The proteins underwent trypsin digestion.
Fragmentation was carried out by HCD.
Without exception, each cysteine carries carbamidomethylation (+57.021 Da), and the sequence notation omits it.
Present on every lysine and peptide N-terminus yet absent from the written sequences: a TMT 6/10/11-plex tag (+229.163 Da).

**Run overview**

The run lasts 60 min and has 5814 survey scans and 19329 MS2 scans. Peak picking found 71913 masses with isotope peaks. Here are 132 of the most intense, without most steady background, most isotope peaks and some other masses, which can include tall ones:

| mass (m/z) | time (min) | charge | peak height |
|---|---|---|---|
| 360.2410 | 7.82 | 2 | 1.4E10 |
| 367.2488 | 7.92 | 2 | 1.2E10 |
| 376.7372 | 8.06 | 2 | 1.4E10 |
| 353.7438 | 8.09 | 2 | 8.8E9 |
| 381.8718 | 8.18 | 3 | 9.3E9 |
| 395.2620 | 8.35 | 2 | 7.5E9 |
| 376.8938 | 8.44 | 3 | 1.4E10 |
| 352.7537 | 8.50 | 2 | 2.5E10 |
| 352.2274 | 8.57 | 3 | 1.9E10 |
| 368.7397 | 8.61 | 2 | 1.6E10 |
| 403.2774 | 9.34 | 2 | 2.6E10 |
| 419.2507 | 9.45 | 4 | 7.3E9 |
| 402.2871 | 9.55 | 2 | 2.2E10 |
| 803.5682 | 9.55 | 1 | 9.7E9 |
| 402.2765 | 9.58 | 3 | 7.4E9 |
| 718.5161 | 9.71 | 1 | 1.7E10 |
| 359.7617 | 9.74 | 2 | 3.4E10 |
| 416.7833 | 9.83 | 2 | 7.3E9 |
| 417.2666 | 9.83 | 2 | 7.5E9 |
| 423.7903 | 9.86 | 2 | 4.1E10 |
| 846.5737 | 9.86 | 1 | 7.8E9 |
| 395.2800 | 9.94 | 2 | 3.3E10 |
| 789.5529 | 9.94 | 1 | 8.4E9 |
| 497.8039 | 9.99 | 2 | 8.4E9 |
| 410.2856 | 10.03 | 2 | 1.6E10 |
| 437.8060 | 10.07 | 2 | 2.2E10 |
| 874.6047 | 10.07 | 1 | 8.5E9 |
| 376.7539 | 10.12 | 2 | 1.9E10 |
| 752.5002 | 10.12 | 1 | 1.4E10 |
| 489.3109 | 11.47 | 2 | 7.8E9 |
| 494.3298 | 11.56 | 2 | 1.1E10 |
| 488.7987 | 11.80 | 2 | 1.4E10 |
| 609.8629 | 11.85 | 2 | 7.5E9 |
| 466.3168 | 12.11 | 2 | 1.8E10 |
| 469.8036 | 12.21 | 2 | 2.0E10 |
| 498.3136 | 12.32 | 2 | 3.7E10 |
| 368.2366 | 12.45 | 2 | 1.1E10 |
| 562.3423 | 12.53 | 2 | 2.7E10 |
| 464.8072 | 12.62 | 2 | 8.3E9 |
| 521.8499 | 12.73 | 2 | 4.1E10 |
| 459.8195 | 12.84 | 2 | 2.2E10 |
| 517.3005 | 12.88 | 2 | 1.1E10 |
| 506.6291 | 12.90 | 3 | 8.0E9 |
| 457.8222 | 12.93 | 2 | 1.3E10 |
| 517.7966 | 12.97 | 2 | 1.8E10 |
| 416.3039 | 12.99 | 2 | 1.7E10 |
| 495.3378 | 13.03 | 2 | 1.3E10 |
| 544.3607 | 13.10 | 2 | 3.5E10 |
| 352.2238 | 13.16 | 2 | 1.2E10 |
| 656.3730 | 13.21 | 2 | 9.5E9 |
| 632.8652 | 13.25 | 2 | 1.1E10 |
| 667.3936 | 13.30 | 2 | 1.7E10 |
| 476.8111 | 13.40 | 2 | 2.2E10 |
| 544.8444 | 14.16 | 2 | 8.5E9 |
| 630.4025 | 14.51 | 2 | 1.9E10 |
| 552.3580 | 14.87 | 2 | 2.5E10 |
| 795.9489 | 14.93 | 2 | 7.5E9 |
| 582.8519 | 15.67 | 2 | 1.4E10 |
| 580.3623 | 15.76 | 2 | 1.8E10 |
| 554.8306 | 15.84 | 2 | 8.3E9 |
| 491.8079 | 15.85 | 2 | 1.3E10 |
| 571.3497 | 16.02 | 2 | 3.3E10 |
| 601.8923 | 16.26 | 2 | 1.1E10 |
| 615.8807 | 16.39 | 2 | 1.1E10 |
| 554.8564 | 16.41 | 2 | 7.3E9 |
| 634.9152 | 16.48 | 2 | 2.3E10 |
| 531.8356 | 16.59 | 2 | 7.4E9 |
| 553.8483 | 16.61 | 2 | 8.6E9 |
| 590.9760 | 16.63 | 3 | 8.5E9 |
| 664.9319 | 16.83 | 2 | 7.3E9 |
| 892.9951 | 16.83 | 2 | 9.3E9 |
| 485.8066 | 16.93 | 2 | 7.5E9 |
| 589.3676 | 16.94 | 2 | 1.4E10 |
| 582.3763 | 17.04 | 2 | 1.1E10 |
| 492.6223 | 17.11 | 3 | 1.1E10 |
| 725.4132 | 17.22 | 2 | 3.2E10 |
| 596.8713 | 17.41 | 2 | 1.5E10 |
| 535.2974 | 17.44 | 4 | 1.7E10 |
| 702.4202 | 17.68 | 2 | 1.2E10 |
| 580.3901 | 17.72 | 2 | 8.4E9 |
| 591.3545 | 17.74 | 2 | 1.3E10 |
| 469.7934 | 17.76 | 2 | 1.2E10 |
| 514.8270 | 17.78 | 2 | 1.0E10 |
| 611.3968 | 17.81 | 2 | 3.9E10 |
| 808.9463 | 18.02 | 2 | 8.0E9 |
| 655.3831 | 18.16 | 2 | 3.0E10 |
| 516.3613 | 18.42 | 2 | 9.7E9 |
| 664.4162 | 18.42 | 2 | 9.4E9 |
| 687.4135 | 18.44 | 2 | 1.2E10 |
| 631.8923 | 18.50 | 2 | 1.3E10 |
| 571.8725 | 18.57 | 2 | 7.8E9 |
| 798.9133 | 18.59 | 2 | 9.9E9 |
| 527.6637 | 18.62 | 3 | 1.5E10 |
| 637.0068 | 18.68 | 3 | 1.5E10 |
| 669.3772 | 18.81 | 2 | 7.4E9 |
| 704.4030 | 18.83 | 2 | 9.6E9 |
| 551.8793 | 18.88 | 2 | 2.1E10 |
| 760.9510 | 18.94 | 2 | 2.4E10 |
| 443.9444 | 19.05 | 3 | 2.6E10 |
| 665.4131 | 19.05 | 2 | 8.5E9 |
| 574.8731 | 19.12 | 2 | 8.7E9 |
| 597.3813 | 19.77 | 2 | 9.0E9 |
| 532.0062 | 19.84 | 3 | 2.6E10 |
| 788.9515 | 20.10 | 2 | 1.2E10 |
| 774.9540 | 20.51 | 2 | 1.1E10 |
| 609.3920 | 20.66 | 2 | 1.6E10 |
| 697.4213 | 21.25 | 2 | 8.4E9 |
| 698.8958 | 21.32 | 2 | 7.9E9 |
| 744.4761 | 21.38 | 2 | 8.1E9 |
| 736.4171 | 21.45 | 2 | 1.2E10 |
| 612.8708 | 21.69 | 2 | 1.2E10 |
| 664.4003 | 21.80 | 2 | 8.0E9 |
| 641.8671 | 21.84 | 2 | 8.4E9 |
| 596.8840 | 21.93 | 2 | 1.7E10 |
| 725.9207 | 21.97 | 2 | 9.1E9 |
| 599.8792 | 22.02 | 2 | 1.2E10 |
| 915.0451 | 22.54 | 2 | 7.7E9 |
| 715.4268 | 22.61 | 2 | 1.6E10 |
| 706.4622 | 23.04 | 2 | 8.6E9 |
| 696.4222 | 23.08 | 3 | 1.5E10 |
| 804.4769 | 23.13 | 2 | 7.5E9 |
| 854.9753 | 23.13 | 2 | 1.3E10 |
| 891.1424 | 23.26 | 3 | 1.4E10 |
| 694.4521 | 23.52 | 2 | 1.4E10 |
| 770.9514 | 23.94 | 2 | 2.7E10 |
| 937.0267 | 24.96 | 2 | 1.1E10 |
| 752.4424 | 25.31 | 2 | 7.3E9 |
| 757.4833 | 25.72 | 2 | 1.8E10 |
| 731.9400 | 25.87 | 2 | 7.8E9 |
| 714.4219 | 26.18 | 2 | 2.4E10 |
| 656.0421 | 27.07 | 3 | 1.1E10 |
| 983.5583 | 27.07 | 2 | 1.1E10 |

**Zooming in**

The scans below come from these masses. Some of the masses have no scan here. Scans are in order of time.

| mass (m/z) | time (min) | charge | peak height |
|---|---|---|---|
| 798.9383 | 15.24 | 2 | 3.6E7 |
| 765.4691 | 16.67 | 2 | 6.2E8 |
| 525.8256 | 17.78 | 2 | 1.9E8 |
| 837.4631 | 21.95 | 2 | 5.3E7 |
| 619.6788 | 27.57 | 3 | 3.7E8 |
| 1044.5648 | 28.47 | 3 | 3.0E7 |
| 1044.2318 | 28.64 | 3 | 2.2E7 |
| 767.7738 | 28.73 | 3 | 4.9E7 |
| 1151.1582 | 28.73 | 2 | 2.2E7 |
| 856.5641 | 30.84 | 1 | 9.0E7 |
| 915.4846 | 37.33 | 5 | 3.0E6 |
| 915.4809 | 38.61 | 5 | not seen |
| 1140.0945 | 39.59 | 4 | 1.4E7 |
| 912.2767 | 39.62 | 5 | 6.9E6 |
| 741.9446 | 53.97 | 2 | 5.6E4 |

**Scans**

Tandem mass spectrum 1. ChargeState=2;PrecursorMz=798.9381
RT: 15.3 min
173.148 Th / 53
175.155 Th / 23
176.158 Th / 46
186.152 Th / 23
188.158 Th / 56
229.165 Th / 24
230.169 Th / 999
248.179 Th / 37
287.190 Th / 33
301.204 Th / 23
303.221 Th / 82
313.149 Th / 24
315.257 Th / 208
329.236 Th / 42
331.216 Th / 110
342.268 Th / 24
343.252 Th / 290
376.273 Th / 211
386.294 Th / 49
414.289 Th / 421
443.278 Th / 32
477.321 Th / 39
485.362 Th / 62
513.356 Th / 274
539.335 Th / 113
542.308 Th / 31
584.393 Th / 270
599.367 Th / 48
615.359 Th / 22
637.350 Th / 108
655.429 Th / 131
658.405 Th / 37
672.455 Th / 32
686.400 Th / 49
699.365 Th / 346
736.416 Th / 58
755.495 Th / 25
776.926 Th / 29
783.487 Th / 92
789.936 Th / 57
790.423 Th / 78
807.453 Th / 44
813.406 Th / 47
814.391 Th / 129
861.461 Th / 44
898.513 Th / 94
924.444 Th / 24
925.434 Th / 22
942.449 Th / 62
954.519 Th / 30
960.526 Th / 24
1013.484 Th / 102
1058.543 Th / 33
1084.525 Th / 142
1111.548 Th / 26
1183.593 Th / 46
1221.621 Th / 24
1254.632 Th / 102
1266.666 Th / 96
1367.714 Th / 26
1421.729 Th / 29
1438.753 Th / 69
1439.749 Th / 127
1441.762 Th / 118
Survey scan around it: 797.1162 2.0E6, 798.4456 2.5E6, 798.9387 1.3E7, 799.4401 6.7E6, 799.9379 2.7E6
ID: TPNTFAVCTK
How sure: 99%
Fragment matches:
173.148 Th / 53 unassigned
175.155 Th / 23 unassigned
176.158 Th / 46 unassigned
186.152 Th / 23 unassigned
188.158 Th / 56 unassigned
229.165 Th / 24 unassigned
230.169 Th / 999 tag ion
248.179 Th / 37 unassigned
287.190 Th / 33 unassigned
301.204 Th / 23 unassigned
303.221 Th / 82 a1
313.149 Th / 24 unassigned
315.257 Th / 208 unassigned
329.236 Th / 42 unassigned
331.216 Th / 110 b1
342.268 Th / 24 unassigned
343.252 Th / 290 unassigned
376.273 Th / 211 y1
386.294 Th / 49 unassigned
414.289 Th / 421 unassigned
443.278 Th / 32 unassigned
477.321 Th / 39 y2
485.362 Th / 62 unassigned
513.356 Th / 274 unassigned
539.335 Th / 113 unassigned
542.308 Th / 31 b3
584.393 Th / 270 unassigned
599.367 Th / 48 unassigned
615.359 Th / 22 unassigned
637.350 Th / 108 y3
655.429 Th / 131 unassigned
658.405 Th / 37 unassigned
672.455 Th / 32 unassigned
686.400 Th / 49 unassigned
699.365 Th / 346 unassigned
736.416 Th / 58 y4
755.495 Th / 25 unassigned
776.926 Th / 29 unassigned
783.487 Th / 92 unassigned
789.936 Th / 57 parent-H2O²⁺
790.423 Th / 78 b5
807.453 Th / 44 y5
813.406 Th / 47 unassigned
814.391 Th / 129 unassigned
861.461 Th / 44 b6
898.513 Th / 94 unassigned
924.444 Th / 24 unassigned
925.434 Th / 22 unassigned
942.449 Th / 62 unassigned
954.519 Th / 30 y6
960.526 Th / 24 b7
1013.484 Th / 102 unassigned
1058.543 Th / 33 unassigned
1084.525 Th / 142 unassigned
1111.548 Th / 26 unassigned
1183.593 Th / 46 unassigned
1221.621 Th / 24 unassigned
1254.632 Th / 102 unassigned
1266.666 Th / 96 y9
1367.714 Th / 26 unassigned
1421.729 Th / 29 unassigned
1438.753 Th / 69 unassigned
1439.749 Th / 127 unassigned
1441.762 Th / 118 unassigned

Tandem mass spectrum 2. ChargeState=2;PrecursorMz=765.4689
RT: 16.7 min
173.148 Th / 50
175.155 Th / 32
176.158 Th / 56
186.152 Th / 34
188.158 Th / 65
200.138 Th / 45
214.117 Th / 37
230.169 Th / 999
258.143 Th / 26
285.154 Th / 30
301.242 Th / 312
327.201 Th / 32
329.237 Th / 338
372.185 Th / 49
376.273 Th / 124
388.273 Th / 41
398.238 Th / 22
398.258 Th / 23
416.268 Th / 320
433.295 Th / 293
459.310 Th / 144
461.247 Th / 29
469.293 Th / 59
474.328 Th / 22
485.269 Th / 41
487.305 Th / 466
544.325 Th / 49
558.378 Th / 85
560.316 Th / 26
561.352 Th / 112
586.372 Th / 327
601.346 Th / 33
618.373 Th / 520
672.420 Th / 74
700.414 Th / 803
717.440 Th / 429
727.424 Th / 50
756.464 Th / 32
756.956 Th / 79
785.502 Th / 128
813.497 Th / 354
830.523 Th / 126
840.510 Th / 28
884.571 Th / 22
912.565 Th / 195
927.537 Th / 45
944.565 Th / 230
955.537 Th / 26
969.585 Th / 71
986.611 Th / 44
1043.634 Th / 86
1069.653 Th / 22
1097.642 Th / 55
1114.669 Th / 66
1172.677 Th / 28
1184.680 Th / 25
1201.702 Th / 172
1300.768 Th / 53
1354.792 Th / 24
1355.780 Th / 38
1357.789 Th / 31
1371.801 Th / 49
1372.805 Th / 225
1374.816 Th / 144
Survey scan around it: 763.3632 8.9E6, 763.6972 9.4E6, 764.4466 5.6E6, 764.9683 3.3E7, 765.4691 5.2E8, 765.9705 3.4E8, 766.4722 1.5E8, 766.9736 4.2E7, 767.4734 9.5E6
ID: VSAVNIVGQGK
How sure: 99%
Fragment matches:
173.148 Th / 50 unassigned
175.155 Th / 32 unassigned
176.158 Th / 56 unassigned
186.152 Th / 34 unassigned
188.158 Th / 65 unassigned
200.138 Th / 45 unassigned
214.117 Th / 37 int(VN)
230.169 Th / 999 tag ion
258.143 Th / 26 int(SAV)
285.154 Th / 30 int(AVN)
301.242 Th / 312 a1
327.201 Th / 32 int(VNI)
329.237 Th / 338 b1
372.185 Th / 49 int(SAVN)
376.273 Th / 124 y1
388.273 Th / 41 a2
398.238 Th / 22 int(AVNI)
398.258 Th / 23 b2-H2O
416.268 Th / 320 b2
433.295 Th / 293 y2
459.310 Th / 144 a3
461.247 Th / 29 unassigned
469.293 Th / 59 b3-H2O
474.328 Th / 22 unassigned
485.269 Th / 41 unassigned
487.305 Th / 466 b3
544.325 Th / 49 y3-NH3
558.378 Th / 85 a4
560.316 Th / 26 unassigned
561.352 Th / 112 y3
586.372 Th / 327 b4
601.346 Th / 33 y4-NH3
618.373 Th / 520 y4
672.420 Th / 74 a5
700.414 Th / 803 b5
717.440 Th / 429 y5
727.424 Th / 50 unassigned
756.464 Th / 32 parent-H2O²⁺
756.956 Th / 79 parent-NH3²⁺
785.502 Th / 128 a6
813.497 Th / 354 b6
830.523 Th / 126 y6
840.510 Th / 28 unassigned
884.571 Th / 22 a7
912.565 Th / 195 b7
927.537 Th / 45 y7-NH3
944.565 Th / 230 y7
955.537 Th / 26 unassigned
969.585 Th / 71 b8
986.611 Th / 44 unassigned
1043.634 Th / 86 y8
1069.653 Th / 22 a9
1097.642 Th / 55 b9
1114.669 Th / 66 y9
1172.677 Th / 28 unassigned
1184.680 Th / 25 y10-NH3
1201.702 Th / 172 y10
1300.768 Th / 53 unassigned
1354.792 Th / 24 unassigned
1355.780 Th / 38 unassigned
1357.789 Th / 31 unassigned
1371.801 Th / 49 unassigned
1372.805 Th / 225 unassigned
1374.816 Th / 144 unassigned

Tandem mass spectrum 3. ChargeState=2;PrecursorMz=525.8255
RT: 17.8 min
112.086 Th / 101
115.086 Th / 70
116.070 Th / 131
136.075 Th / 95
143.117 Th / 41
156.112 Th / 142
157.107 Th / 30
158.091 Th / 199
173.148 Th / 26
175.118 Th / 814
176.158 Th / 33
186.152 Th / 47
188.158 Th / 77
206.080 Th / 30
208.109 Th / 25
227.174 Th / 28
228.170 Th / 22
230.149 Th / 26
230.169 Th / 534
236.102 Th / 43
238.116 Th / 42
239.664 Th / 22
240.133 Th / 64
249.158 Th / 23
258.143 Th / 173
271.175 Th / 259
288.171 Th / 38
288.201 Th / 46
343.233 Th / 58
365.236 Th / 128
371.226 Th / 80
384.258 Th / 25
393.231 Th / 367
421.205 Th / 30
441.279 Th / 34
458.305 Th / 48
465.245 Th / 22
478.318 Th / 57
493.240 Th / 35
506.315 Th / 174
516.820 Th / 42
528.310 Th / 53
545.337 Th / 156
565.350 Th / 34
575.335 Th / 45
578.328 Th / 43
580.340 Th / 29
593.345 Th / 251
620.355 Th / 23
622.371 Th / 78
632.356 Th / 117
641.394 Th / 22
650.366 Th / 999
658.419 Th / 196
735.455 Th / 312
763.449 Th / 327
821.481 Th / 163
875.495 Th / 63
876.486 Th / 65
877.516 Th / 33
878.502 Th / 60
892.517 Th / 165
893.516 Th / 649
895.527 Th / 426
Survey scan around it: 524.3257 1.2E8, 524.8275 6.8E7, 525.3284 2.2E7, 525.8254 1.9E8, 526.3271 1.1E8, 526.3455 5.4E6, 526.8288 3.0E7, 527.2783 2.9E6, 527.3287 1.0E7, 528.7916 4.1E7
ID: YISGILR
How sure: 95%
Fragment matches:
112.086 Th / 101 immonium R-NH3
115.086 Th / 70 unassigned
116.070 Th / 131 unassigned
136.075 Th / 95 immonium Y
143.117 Th / 41 unassigned
156.112 Th / 142 unassigned
157.107 Th / 30 y1-H2O
158.091 Th / 199 y1-NH3
173.148 Th / 26 unassigned
175.118 Th / 814 y1
176.158 Th / 33 unassigned
186.152 Th / 47 unassigned
188.158 Th / 77 unassigned
206.080 Th / 30 unassigned
208.109 Th / 25 unassigned
227.174 Th / 28 int(IL)
228.170 Th / 22 unassigned
230.149 Th / 26 unassigned
230.169 Th / 534 tag ion
236.102 Th / 43 unassigned
238.116 Th / 42 unassigned
239.664 Th / 22 unassigned
240.133 Th / 64 int(ISG-H2O)
249.158 Th / 23 unassigned
258.143 Th / 173 int(ISG)
271.175 Th / 259 y2-NH3
288.171 Th / 38 unassigned
288.201 Th / 46 y2
343.233 Th / 58 unassigned
365.236 Th / 128 a1
371.226 Th / 80 int(ISGI)
384.258 Th / 25 y3-NH3
393.231 Th / 367 b1
421.205 Th / 30 unassigned
441.279 Th / 34 y4-NH3
458.305 Th / 48 y4
465.245 Th / 22 unassigned
478.318 Th / 57 a2
493.240 Th / 35 unassigned
506.315 Th / 174 b2
516.820 Th / 42 parent-H2O²⁺
528.310 Th / 53 y5-NH3
545.337 Th / 156 y5
565.350 Th / 34 a3
575.335 Th / 45 b3-H2O
578.328 Th / 43 unassigned
580.340 Th / 29 unassigned
593.345 Th / 251 b3
620.355 Th / 23 unassigned
622.371 Th / 78 a4
632.356 Th / 117 b4-H2O
641.394 Th / 22 y6-NH3
650.366 Th / 999 b4
658.419 Th / 196 y6
735.455 Th / 312 a5
763.449 Th / 327 b5
821.481 Th / 163 unassigned
875.495 Th / 63 unassigned
876.486 Th / 65 unassigned
877.516 Th / 33 unassigned
878.502 Th / 60 unassigned
892.517 Th / 165 unassigned
893.516 Th / 649 unassigned
895.527 Th / 426 unassigned

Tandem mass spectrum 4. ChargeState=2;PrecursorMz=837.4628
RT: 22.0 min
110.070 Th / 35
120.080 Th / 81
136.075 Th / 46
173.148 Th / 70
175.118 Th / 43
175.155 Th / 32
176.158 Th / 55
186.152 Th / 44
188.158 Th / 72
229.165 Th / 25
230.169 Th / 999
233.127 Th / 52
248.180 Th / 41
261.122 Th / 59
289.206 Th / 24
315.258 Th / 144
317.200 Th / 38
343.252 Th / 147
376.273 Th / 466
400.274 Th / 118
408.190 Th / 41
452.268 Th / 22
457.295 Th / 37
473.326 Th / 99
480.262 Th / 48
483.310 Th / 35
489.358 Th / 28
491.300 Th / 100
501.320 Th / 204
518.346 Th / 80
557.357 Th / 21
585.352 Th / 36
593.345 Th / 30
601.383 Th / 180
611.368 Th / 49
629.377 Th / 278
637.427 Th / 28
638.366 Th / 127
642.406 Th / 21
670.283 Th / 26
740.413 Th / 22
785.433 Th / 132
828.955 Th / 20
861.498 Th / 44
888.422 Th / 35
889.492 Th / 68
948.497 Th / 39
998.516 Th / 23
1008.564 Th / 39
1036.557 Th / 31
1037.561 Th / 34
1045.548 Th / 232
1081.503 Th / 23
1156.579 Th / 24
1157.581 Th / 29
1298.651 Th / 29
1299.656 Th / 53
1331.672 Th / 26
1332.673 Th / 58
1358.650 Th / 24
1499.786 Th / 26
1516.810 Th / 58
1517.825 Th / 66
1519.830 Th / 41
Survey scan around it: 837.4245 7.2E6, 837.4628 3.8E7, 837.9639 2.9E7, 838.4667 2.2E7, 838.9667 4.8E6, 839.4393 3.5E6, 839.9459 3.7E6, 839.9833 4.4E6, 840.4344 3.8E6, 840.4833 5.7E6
ID: LGTQPYFFDK
How sure: 99%
Fragment matches:
110.070 Th / 35 unassigned
120.080 Th / 81 immonium F
136.075 Th / 46 immonium Y
173.148 Th / 70 unassigned
175.118 Th / 43 unassigned
175.155 Th / 32 unassigned
176.158 Th / 55 unassigned
186.152 Th / 44 unassigned
188.158 Th / 72 unassigned
229.165 Th / 25 unassigned
230.169 Th / 999 tag ion
233.127 Th / 52 int(PY-CO)
248.180 Th / 41 unassigned
261.122 Th / 59 int(PY)
289.206 Th / 24 unassigned
315.258 Th / 144 a1
317.200 Th / 38 unassigned
343.252 Th / 147 b1
376.273 Th / 466 y1
400.274 Th / 118 b2
408.190 Th / 41 int(PYF)
452.268 Th / 22 unassigned
457.295 Th / 37 unassigned
473.326 Th / 99 a3
480.262 Th / 48 unassigned
483.310 Th / 35 b3-H2O
489.358 Th / 28 unassigned
491.300 Th / 100 y2
501.320 Th / 204 b3
518.346 Th / 80 unassigned
557.357 Th / 21 unassigned
585.352 Th / 36 unassigned
593.345 Th / 30 unassigned
601.383 Th / 180 a4
611.368 Th / 49 b4-H2O
629.377 Th / 278 b4
637.427 Th / 28 unassigned
638.366 Th / 127 y3
642.406 Th / 21 unassigned
670.283 Th / 26 int(PYFFD)
740.413 Th / 22 unassigned
785.433 Th / 132 y4
828.955 Th / 20 parent-NH3²⁺
861.498 Th / 44 a6
888.422 Th / 35 unassigned
889.492 Th / 68 b6
948.497 Th / 39 y5
998.516 Th / 23 unassigned
1008.564 Th / 39 a7
1036.557 Th / 31 b7
1037.561 Th / 34 b7 iso1
1045.548 Th / 232 y6
1081.503 Th / 23 unassigned
1156.579 Th / 24 y7-NH3
1157.581 Th / 29 y7-NH3 iso1
1298.651 Th / 29 b9
1299.656 Th / 53 unassigned
1331.672 Th / 26 y9
1332.673 Th / 58 unassigned
1358.650 Th / 24 unassigned
1499.786 Th / 26 unassigned
1516.810 Th / 58 unassigned
1517.825 Th / 66 unassigned
1519.830 Th / 41 unassigned

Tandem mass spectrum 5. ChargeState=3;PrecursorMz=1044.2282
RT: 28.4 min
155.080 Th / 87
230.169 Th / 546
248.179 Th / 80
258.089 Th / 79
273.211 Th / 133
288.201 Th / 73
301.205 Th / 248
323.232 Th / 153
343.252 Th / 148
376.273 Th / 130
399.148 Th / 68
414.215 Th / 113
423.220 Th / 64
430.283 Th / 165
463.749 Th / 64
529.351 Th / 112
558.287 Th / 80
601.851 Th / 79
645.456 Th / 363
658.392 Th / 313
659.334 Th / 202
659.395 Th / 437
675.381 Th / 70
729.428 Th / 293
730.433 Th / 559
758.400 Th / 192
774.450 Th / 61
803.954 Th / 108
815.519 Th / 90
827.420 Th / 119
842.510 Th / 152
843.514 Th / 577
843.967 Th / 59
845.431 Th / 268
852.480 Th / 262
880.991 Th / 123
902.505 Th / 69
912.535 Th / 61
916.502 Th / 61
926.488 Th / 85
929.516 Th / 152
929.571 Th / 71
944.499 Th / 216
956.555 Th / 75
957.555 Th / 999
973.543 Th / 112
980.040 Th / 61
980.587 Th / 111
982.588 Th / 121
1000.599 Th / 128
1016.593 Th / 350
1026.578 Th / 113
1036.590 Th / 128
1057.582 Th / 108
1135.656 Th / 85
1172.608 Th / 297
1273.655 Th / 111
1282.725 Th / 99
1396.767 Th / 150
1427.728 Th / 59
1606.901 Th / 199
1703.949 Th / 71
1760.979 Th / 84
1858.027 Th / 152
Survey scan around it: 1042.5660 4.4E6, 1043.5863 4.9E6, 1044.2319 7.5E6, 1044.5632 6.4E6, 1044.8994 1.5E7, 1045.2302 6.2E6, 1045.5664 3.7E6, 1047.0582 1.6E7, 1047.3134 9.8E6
ID: APCTVSVLDTPGPPINFVFEDIRK
How sure: 99%
Fragment matches:
155.080 Th / 87 int(PG)
230.169 Th / 546 tag ion
248.179 Th / 80 unassigned
258.089 Th / 79 int(PC)
273.211 Th / 133 a1
288.201 Th / 73 unassigned
301.205 Th / 248 b1
323.232 Th / 153 y3²⁺
343.252 Th / 148 unassigned
376.273 Th / 130 y1
399.148 Th / 68 unassigned
414.215 Th / 113 unassigned
423.220 Th / 64 unassigned
430.283 Th / 165 unassigned
463.749 Th / 64 unassigned
529.351 Th / 112 unassigned
558.287 Th / 80 b3
601.851 Th / 79 unassigned
645.456 Th / 363 y3
658.392 Th / 313 unassigned
659.334 Th / 202 b4
659.395 Th / 437 unassigned
675.381 Th / 70 unassigned
729.428 Th / 293 unassigned
730.433 Th / 559 unassigned
758.400 Th / 192 b5
774.450 Th / 61 unassigned
803.954 Th / 108 y11²⁺
815.519 Th / 90 unassigned
827.420 Th / 119 b6-H2O
842.510 Th / 152 unassigned
843.514 Th / 577 unassigned
843.967 Th / 59 y12-NH3²⁺
845.431 Th / 268 b6
852.480 Th / 262 y12²⁺
880.991 Th / 123 y13²⁺
902.505 Th / 69 unassigned
912.535 Th / 61 unassigned
916.502 Th / 61 a7
926.488 Th / 85 b7-H2O
929.516 Th / 152 y14²⁺
929.571 Th / 71 unassigned
944.499 Th / 216 b7
956.555 Th / 75 unassigned
957.555 Th / 999 unassigned
973.543 Th / 112 unassigned
980.040 Th / 61 y15²⁺
980.587 Th / 111 unassigned
982.588 Th / 121 unassigned
1000.599 Th / 128 unassigned
1016.593 Th / 350 unassigned
1026.578 Th / 113 unassigned
1036.590 Th / 128 y6
1057.582 Th / 108 b8
1135.656 Th / 85 y7
1172.608 Th / 297 b9
1273.655 Th / 111 b10
1282.725 Th / 99 y8
1396.767 Th / 150 y9
1427.728 Th / 59 b12
1606.901 Th / 199 y11
1703.949 Th / 71 y12
1760.979 Th / 84 y13
1858.027 Th / 152 y14

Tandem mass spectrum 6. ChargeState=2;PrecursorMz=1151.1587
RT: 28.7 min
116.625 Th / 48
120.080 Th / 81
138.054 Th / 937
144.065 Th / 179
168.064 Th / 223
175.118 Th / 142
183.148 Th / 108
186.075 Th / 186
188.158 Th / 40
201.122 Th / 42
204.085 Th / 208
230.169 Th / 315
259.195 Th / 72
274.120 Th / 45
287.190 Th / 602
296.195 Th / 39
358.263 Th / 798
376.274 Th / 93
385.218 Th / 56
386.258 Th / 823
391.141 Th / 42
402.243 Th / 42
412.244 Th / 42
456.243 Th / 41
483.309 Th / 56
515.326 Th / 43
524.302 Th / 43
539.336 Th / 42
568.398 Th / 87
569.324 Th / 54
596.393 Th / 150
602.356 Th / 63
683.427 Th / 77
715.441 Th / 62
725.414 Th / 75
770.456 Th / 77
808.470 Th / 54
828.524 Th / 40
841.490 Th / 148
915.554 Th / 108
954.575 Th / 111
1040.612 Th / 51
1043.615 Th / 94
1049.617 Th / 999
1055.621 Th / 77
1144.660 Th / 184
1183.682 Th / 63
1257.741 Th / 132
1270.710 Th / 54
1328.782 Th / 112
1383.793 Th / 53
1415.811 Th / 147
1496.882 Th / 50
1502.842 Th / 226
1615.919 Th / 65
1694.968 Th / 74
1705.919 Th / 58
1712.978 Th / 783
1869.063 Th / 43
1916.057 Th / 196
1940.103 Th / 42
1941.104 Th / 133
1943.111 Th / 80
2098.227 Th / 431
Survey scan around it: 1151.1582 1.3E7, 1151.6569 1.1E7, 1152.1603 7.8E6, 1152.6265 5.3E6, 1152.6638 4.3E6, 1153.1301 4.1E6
ID: GVPISSALTQSLLSLNLR, carrying O-linked sugar of composition HexNAc1 (+203.079 Da) at an undetermined site
How sure: 90%
Fragment matches:
116.625 Th / 48 unassigned
120.080 Th / 81 unassigned
138.054 Th / 937 HexNAc fragment
144.065 Th / 179 HexNAc fragment
168.064 Th / 223 HexNAc-2H2O
175.118 Th / 142 y1
183.148 Th / 108 unassigned
186.075 Th / 186 HexNAc-H2O
188.158 Th / 40 unassigned
201.122 Th / 42 int(IS)
204.085 Th / 208 HexNAc
230.169 Th / 315 tag ion
259.195 Th / 72 a1
274.120 Th / 45 unassigned
287.190 Th / 602 b1
296.195 Th / 39 unassigned
358.263 Th / 798 a2
376.274 Th / 93 unassigned
385.218 Th / 56 y3-NH3
386.258 Th / 823 b2
391.141 Th / 42 unassigned
402.243 Th / 42 y3
412.244 Th / 42 unassigned
456.243 Th / 41 int(PISSA)
483.309 Th / 56 b3
515.326 Th / 43 y4
524.302 Th / 43 unassigned
539.336 Th / 42 unassigned
568.398 Th / 87 a4
569.324 Th / 54 int(PISSAL)
596.393 Th / 150 b4
602.356 Th / 63 y5
683.427 Th / 77 b5
715.441 Th / 62 y6
725.414 Th / 75 unassigned
770.456 Th / 77 b6
808.470 Th / 54 y15²⁺
828.524 Th / 40 y7
841.490 Th / 148 b7
915.554 Th / 108 y8
954.575 Th / 111 b8
1040.612 Th / 51 unassigned
1043.615 Th / 94 y9
1049.617 Th / 999 Y0²⁺
1055.621 Th / 77 b9
1144.660 Th / 184 y10
1183.682 Th / 63 b10
1257.741 Th / 132 y11
1270.710 Th / 54 b11
1328.782 Th / 112 y12
1383.793 Th / 53 b12
1415.811 Th / 147 y13
1496.882 Th / 50 b13
1502.842 Th / 226 y14
1615.919 Th / 65 y15
1694.968 Th / 74 y16-H2O
1705.919 Th / 58 unassigned
1712.978 Th / 783 y16
1869.063 Th / 43 unassigned
1916.057 Th / 196 unassigned
1940.103 Th / 42 unassigned
1941.104 Th / 133 unassigned
1943.111 Th / 80 unassigned
2098.227 Th / 431 Y0

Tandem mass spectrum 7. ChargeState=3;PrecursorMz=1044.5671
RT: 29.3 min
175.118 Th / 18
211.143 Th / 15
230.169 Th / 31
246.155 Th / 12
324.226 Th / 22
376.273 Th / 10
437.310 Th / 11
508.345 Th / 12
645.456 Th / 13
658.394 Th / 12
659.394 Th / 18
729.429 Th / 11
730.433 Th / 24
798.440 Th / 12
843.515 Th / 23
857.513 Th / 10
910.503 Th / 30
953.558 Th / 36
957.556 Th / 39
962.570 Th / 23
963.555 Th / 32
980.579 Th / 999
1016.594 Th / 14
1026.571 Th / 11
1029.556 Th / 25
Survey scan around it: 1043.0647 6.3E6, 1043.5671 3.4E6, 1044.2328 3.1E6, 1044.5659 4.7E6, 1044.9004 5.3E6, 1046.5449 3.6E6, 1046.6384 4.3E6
ID: APCTVSVLDTPGPPINFVFEDIRK selected as M+1
How sure: 45%
Fragment matches:
175.118 Th / 18 unassigned
211.143 Th / 15 unassigned
230.169 Th / 31 tag ion
246.155 Th / 12 unassigned
324.226 Th / 22 unassigned
376.273 Th / 10 y1
437.310 Th / 11 unassigned
508.345 Th / 12 unassigned
645.456 Th / 13 y3
658.394 Th / 12 unassigned
659.394 Th / 18 unassigned
729.429 Th / 11 unassigned
730.433 Th / 24 unassigned
798.440 Th / 12 unassigned
843.515 Th / 23 unassigned
857.513 Th / 10 unassigned
910.503 Th / 30 unassigned
953.558 Th / 36 unassigned
957.556 Th / 39 unassigned
962.570 Th / 23 unassigned
963.555 Th / 32 unassigned
980.579 Th / 999 unassigned
1016.594 Th / 14 unassigned
1026.571 Th / 11 unassigned
1029.556 Th / 25 unassigned

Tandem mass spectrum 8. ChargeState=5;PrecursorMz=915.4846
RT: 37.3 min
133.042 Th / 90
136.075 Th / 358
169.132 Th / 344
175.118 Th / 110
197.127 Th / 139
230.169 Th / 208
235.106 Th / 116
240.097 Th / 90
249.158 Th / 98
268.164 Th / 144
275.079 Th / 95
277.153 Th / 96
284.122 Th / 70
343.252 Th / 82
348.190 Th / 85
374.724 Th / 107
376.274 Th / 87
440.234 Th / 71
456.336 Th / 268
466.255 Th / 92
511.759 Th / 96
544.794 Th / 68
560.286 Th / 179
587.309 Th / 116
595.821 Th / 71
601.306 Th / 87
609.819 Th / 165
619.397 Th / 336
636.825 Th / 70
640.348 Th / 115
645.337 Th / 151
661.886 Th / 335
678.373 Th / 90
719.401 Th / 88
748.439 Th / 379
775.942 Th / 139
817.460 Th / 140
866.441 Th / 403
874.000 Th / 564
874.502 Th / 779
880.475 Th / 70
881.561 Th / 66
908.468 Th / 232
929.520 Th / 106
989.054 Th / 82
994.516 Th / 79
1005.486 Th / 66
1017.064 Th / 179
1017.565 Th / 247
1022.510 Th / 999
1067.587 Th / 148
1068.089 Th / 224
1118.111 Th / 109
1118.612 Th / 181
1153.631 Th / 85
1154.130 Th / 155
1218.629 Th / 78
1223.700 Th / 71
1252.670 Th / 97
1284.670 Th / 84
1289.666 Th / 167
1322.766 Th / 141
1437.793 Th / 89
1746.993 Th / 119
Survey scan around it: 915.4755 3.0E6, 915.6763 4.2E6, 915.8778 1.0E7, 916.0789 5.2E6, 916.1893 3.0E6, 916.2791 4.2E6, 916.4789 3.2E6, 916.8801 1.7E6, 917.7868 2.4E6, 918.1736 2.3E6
ID: LLYECNPVAYIIEQAGGM(+15.99)ATTGTQPVLDVKPESIHQR
How sure: 90%
Fragment matches:
133.042 Th / 90 immonium C(cam)
136.075 Th / 358 immonium Y
169.132 Th / 344 int(PV-CO)
175.118 Th / 110 y1
197.127 Th / 139 int(PV)
230.169 Th / 208 tag ion
235.106 Th / 116 int(AY)
240.097 Th / 90 unassigned
249.158 Th / 98 int(LY-CO)
268.164 Th / 144 int(PVA)
275.079 Th / 95 int(CN)
277.153 Th / 96 int(LY)
284.122 Th / 70 unassigned
343.252 Th / 82 b1
348.190 Th / 85 int(AYI)
374.724 Th / 107 unassigned
376.274 Th / 87 unassigned
440.234 Th / 71 y3
456.336 Th / 268 b2
466.255 Th / 92 unassigned
511.759 Th / 96 unassigned
544.794 Th / 68 unassigned
560.286 Th / 179 unassigned
587.309 Th / 116 unassigned
595.821 Th / 71 unassigned
601.306 Th / 87 unassigned
609.819 Th / 165 unassigned
619.397 Th / 336 b3
636.825 Th / 70 unassigned
640.348 Th / 115 y5
645.337 Th / 151 unassigned
661.886 Th / 335 y9²⁺
678.373 Th / 90 y16³⁺
719.401 Th / 88 y10²⁺
748.439 Th / 379 b4
775.942 Th / 139 y11²⁺
817.460 Th / 140 unassigned
866.441 Th / 403 y7
874.000 Th / 564 y13²⁺
874.502 Th / 779 y13²⁺ iso1
880.475 Th / 70 a5
881.561 Th / 66 int(PVLDVK)
908.468 Th / 232 b5
929.520 Th / 106 y14-NH3²⁺
989.054 Th / 82 unassigned
994.516 Th / 79 a6
1005.486 Th / 66 b6-NH3
1017.064 Th / 179 y16²⁺
1017.565 Th / 247 y16²⁺ iso1
1022.510 Th / 999 b6
1067.587 Th / 148 y17²⁺
1068.089 Th / 224 y17²⁺ iso1
1118.111 Th / 109 y18²⁺
1118.612 Th / 181 y18²⁺ iso1
1153.631 Th / 85 y19²⁺
1154.130 Th / 155 y19²⁺ iso1
1218.629 Th / 78 b8
1223.700 Th / 71 y8
1252.670 Th / 97 unassigned
1284.670 Th / 84 unassigned
1289.666 Th / 167 b9
1322.766 Th / 141 y9
1437.793 Th / 89 y10
1746.993 Th / 119 y13

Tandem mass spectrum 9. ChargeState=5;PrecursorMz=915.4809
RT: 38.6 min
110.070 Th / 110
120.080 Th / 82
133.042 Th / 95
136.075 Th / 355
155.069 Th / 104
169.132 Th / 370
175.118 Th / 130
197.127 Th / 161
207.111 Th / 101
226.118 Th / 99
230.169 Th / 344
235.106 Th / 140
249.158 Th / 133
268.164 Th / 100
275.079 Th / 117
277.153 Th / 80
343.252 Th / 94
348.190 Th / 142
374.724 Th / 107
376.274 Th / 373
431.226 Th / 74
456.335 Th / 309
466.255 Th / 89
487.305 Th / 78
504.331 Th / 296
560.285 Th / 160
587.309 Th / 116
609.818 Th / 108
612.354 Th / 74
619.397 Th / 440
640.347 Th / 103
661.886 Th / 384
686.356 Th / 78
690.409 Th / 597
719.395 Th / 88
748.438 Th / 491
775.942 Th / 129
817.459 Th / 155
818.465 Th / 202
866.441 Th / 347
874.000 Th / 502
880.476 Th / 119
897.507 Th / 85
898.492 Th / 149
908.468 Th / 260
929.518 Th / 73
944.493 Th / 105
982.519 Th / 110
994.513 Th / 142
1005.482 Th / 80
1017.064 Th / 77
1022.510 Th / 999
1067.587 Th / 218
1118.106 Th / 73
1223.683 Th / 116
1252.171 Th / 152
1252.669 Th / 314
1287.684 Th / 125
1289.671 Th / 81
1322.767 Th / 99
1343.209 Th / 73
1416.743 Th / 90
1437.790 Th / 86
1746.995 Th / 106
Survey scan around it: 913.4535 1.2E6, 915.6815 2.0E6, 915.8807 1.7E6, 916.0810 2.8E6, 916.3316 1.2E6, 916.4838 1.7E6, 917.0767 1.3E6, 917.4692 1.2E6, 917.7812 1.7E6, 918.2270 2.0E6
Same precursor as scan 8. Recurring here: scan 8's y10, y10²⁺, y11²⁺, y13, y13²⁺, y16²⁺, y17²⁺ and y18²⁺.
ID: LLYECNPVAYIIEQAGGM(+15.99)ATTGTQPVLDVKPESIHQR
How sure: 99%
Fragment matches:
110.070 Th / 110 immonium H
120.080 Th / 82 unassigned
133.042 Th / 95 immonium C(cam)
136.075 Th / 355 immonium Y
155.069 Th / 104 unassigned
169.132 Th / 370 int(PV-CO)
175.118 Th / 130 y1
197.127 Th / 161 int(PV)
207.111 Th / 101 int(AY-CO)
226.118 Th / 99 int(QP)
230.169 Th / 344 tag ion
235.106 Th / 140 int(AY)
249.158 Th / 133 int(LY-CO)
268.164 Th / 100 int(PVA)
275.079 Th / 117 int(CN)
277.153 Th / 80 int(LY)
343.252 Th / 94 b1
348.190 Th / 142 int(AYI)
374.724 Th / 107 unassigned
376.274 Th / 373 unassigned
431.226 Th / 74 int(PVAY)
456.335 Th / 309 b2
466.255 Th / 89 unassigned
487.305 Th / 78 unassigned
504.331 Th / 296 unassigned
560.285 Th / 160 unassigned
587.309 Th / 116 unassigned
609.818 Th / 108 unassigned
612.354 Th / 74 y8²⁺
619.397 Th / 440 b3
640.347 Th / 103 y5
661.886 Th / 384 y9²⁺
686.356 Th / 78 unassigned
690.409 Th / 597 unassigned
719.395 Th / 88 y10²⁺
748.438 Th / 491 b4
775.942 Th / 129 y11²⁺
817.459 Th / 155 unassigned
818.465 Th / 202 unassigned
866.441 Th / 347 y7
874.000 Th / 502 y13²⁺
880.476 Th / 119 a5
897.507 Th / 85 unassigned
898.492 Th / 149 unassigned
908.468 Th / 260 b5
929.518 Th / 73 y14-NH3²⁺
944.493 Th / 105 unassigned
982.519 Th / 110 unassigned
994.513 Th / 142 a6
1005.482 Th / 80 b6-NH3
1017.064 Th / 77 y16²⁺
1022.510 Th / 999 b6
1067.587 Th / 218 y17²⁺
1118.106 Th / 73 y18²⁺
1223.683 Th / 116 unassigned
1252.171 Th / 152 unassigned
1252.669 Th / 314 unassigned
1287.684 Th / 125 unassigned
1289.671 Th / 81 b9
1322.767 Th / 99 y9
1343.209 Th / 73 unassigned
1416.743 Th / 90 unassigned
1437.790 Th / 86 y10
1746.995 Th / 106 y13

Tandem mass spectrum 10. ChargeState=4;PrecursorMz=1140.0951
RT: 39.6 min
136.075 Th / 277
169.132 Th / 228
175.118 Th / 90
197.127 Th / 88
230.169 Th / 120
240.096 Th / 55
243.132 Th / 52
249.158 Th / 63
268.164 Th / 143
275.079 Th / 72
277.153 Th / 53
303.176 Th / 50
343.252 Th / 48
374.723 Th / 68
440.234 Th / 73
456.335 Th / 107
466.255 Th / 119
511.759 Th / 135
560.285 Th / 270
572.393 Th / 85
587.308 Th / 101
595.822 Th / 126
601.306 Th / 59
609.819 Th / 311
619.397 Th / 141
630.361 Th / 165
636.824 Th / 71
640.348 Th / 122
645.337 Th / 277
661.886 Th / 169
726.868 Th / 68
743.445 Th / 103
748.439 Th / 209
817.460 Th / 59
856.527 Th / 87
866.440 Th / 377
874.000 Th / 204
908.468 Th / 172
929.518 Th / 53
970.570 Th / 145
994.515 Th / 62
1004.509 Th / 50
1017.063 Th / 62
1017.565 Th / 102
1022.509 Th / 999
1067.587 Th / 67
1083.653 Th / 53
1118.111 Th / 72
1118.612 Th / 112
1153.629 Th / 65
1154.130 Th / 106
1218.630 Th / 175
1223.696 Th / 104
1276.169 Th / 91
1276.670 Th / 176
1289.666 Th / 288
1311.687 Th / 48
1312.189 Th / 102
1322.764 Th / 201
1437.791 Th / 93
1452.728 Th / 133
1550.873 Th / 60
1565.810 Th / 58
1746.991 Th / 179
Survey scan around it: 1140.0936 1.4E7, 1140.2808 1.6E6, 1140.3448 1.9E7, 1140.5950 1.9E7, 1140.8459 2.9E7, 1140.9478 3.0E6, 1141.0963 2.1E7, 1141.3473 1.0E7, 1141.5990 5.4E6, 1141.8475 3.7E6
Against scan 9, the neutral mass is about 16.02 Da lighter. Recurring here: that scan's y9, y9²⁺, y10, y13, y13²⁺, y16²⁺, y17²⁺ and y18²⁺.
ID: LLYECNPVAYIIEQAGGMATTGTQPVLDVKPESIHQR
How sure: 99%
Fragment matches:
136.075 Th / 277 immonium Y
169.132 Th / 228 int(PV-CO)
175.118 Th / 90 y1
197.127 Th / 88 int(PV)
230.169 Th / 120 tag ion
240.096 Th / 55 unassigned
243.132 Th / 52 int(IE)
249.158 Th / 63 int(LY-CO)
268.164 Th / 143 int(PVA)
275.079 Th / 72 int(CN)
277.153 Th / 53 int(LY)
303.176 Th / 50 y2
343.252 Th / 48 b1
374.723 Th / 68 unassigned
440.234 Th / 73 y3
456.335 Th / 107 b2
466.255 Th / 119 unassigned
511.759 Th / 135 unassigned
560.285 Th / 270 unassigned
572.393 Th / 85 unassigned
587.308 Th / 101 unassigned
595.822 Th / 126 unassigned
601.306 Th / 59 unassigned
609.819 Th / 311 unassigned
619.397 Th / 141 b3
630.361 Th / 165 unassigned
636.824 Th / 71 unassigned
640.348 Th / 122 y5
645.337 Th / 277 unassigned
661.886 Th / 169 y9²⁺
726.868 Th / 68 unassigned
743.445 Th / 103 unassigned
748.439 Th / 209 b4
817.460 Th / 59 unassigned
856.527 Th / 87 unassigned
866.440 Th / 377 y7
874.000 Th / 204 y13²⁺
908.468 Th / 172 b5
929.518 Th / 53 y14-NH3²⁺
970.570 Th / 145 unassigned
994.515 Th / 62 a6
1004.509 Th / 50 b6-H2O
1017.063 Th / 62 y16²⁺
1017.565 Th / 102 y16²⁺ iso1
1022.509 Th / 999 b6
1067.587 Th / 67 y17²⁺
1083.653 Th / 53 unassigned
1118.111 Th / 72 y18²⁺
1118.612 Th / 112 y18²⁺ iso1
1153.629 Th / 65 y19²⁺
1154.130 Th / 106 y19²⁺ iso1
1218.630 Th / 175 b8
1223.696 Th / 104 y8
1276.169 Th / 91 y22²⁺
1276.670 Th / 176 y22²⁺ iso1
1289.666 Th / 288 b9
1311.687 Th / 48 y23²⁺
1312.189 Th / 102 y23²⁺ iso1
1322.764 Th / 201 y9
1437.791 Th / 93 y10
1452.728 Th / 133 b10
1550.873 Th / 60 y11
1565.810 Th / 58 b11
1746.991 Th / 179 y13

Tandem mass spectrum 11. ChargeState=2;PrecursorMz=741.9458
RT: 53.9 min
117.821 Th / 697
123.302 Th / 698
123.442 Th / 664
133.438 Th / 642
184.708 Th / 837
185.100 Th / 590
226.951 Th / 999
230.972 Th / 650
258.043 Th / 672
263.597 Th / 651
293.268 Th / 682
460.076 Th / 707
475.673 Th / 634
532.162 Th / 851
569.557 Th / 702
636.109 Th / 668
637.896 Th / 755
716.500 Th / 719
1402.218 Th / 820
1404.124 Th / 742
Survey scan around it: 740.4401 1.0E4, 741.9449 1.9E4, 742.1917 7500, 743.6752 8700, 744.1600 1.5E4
ID: unidentified

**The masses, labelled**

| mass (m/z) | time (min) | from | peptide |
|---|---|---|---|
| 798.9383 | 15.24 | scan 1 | TPNTFAVCTK |
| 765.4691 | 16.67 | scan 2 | VSAVNIVGQGK |
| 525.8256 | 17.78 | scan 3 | YISGILR |
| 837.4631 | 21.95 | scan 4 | LGTQPYFFDK |
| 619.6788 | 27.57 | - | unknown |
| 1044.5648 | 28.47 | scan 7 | APCTVSVLDTPGPPINFVFEDIRK selected as M+1 (only a guess) |
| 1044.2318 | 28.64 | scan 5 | APCTVSVLDTPGPPINFVFEDIRK |
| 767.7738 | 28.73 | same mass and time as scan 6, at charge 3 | GVPISSALTQSLLSLNLR and O-linked sugar of composition HexNAc1 (+203.079 Da), position not fixed by the fragments |
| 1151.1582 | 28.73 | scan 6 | GVPISSALTQSLLSLNLR, carrying O-linked sugar of composition HexNAc1 (+203.079 Da) at an undetermined site |
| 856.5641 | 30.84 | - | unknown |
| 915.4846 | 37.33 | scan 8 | LLYECNPVAYIIEQAGGM(+15.99)ATTGTQPVLDVKPESIHQR |
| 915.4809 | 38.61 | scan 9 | LLYECNPVAYIIEQAGGM(+15.99)ATTGTQPVLDVKPESIHQR |
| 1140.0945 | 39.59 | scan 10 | LLYECNPVAYIIEQAGGMATTGTQPVLDVKPESIHQR |
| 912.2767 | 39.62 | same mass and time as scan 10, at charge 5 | LLYECNPVAYIIEQAGGMATTGTQPVLDVKPESIHQR |
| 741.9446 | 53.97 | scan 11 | unknown |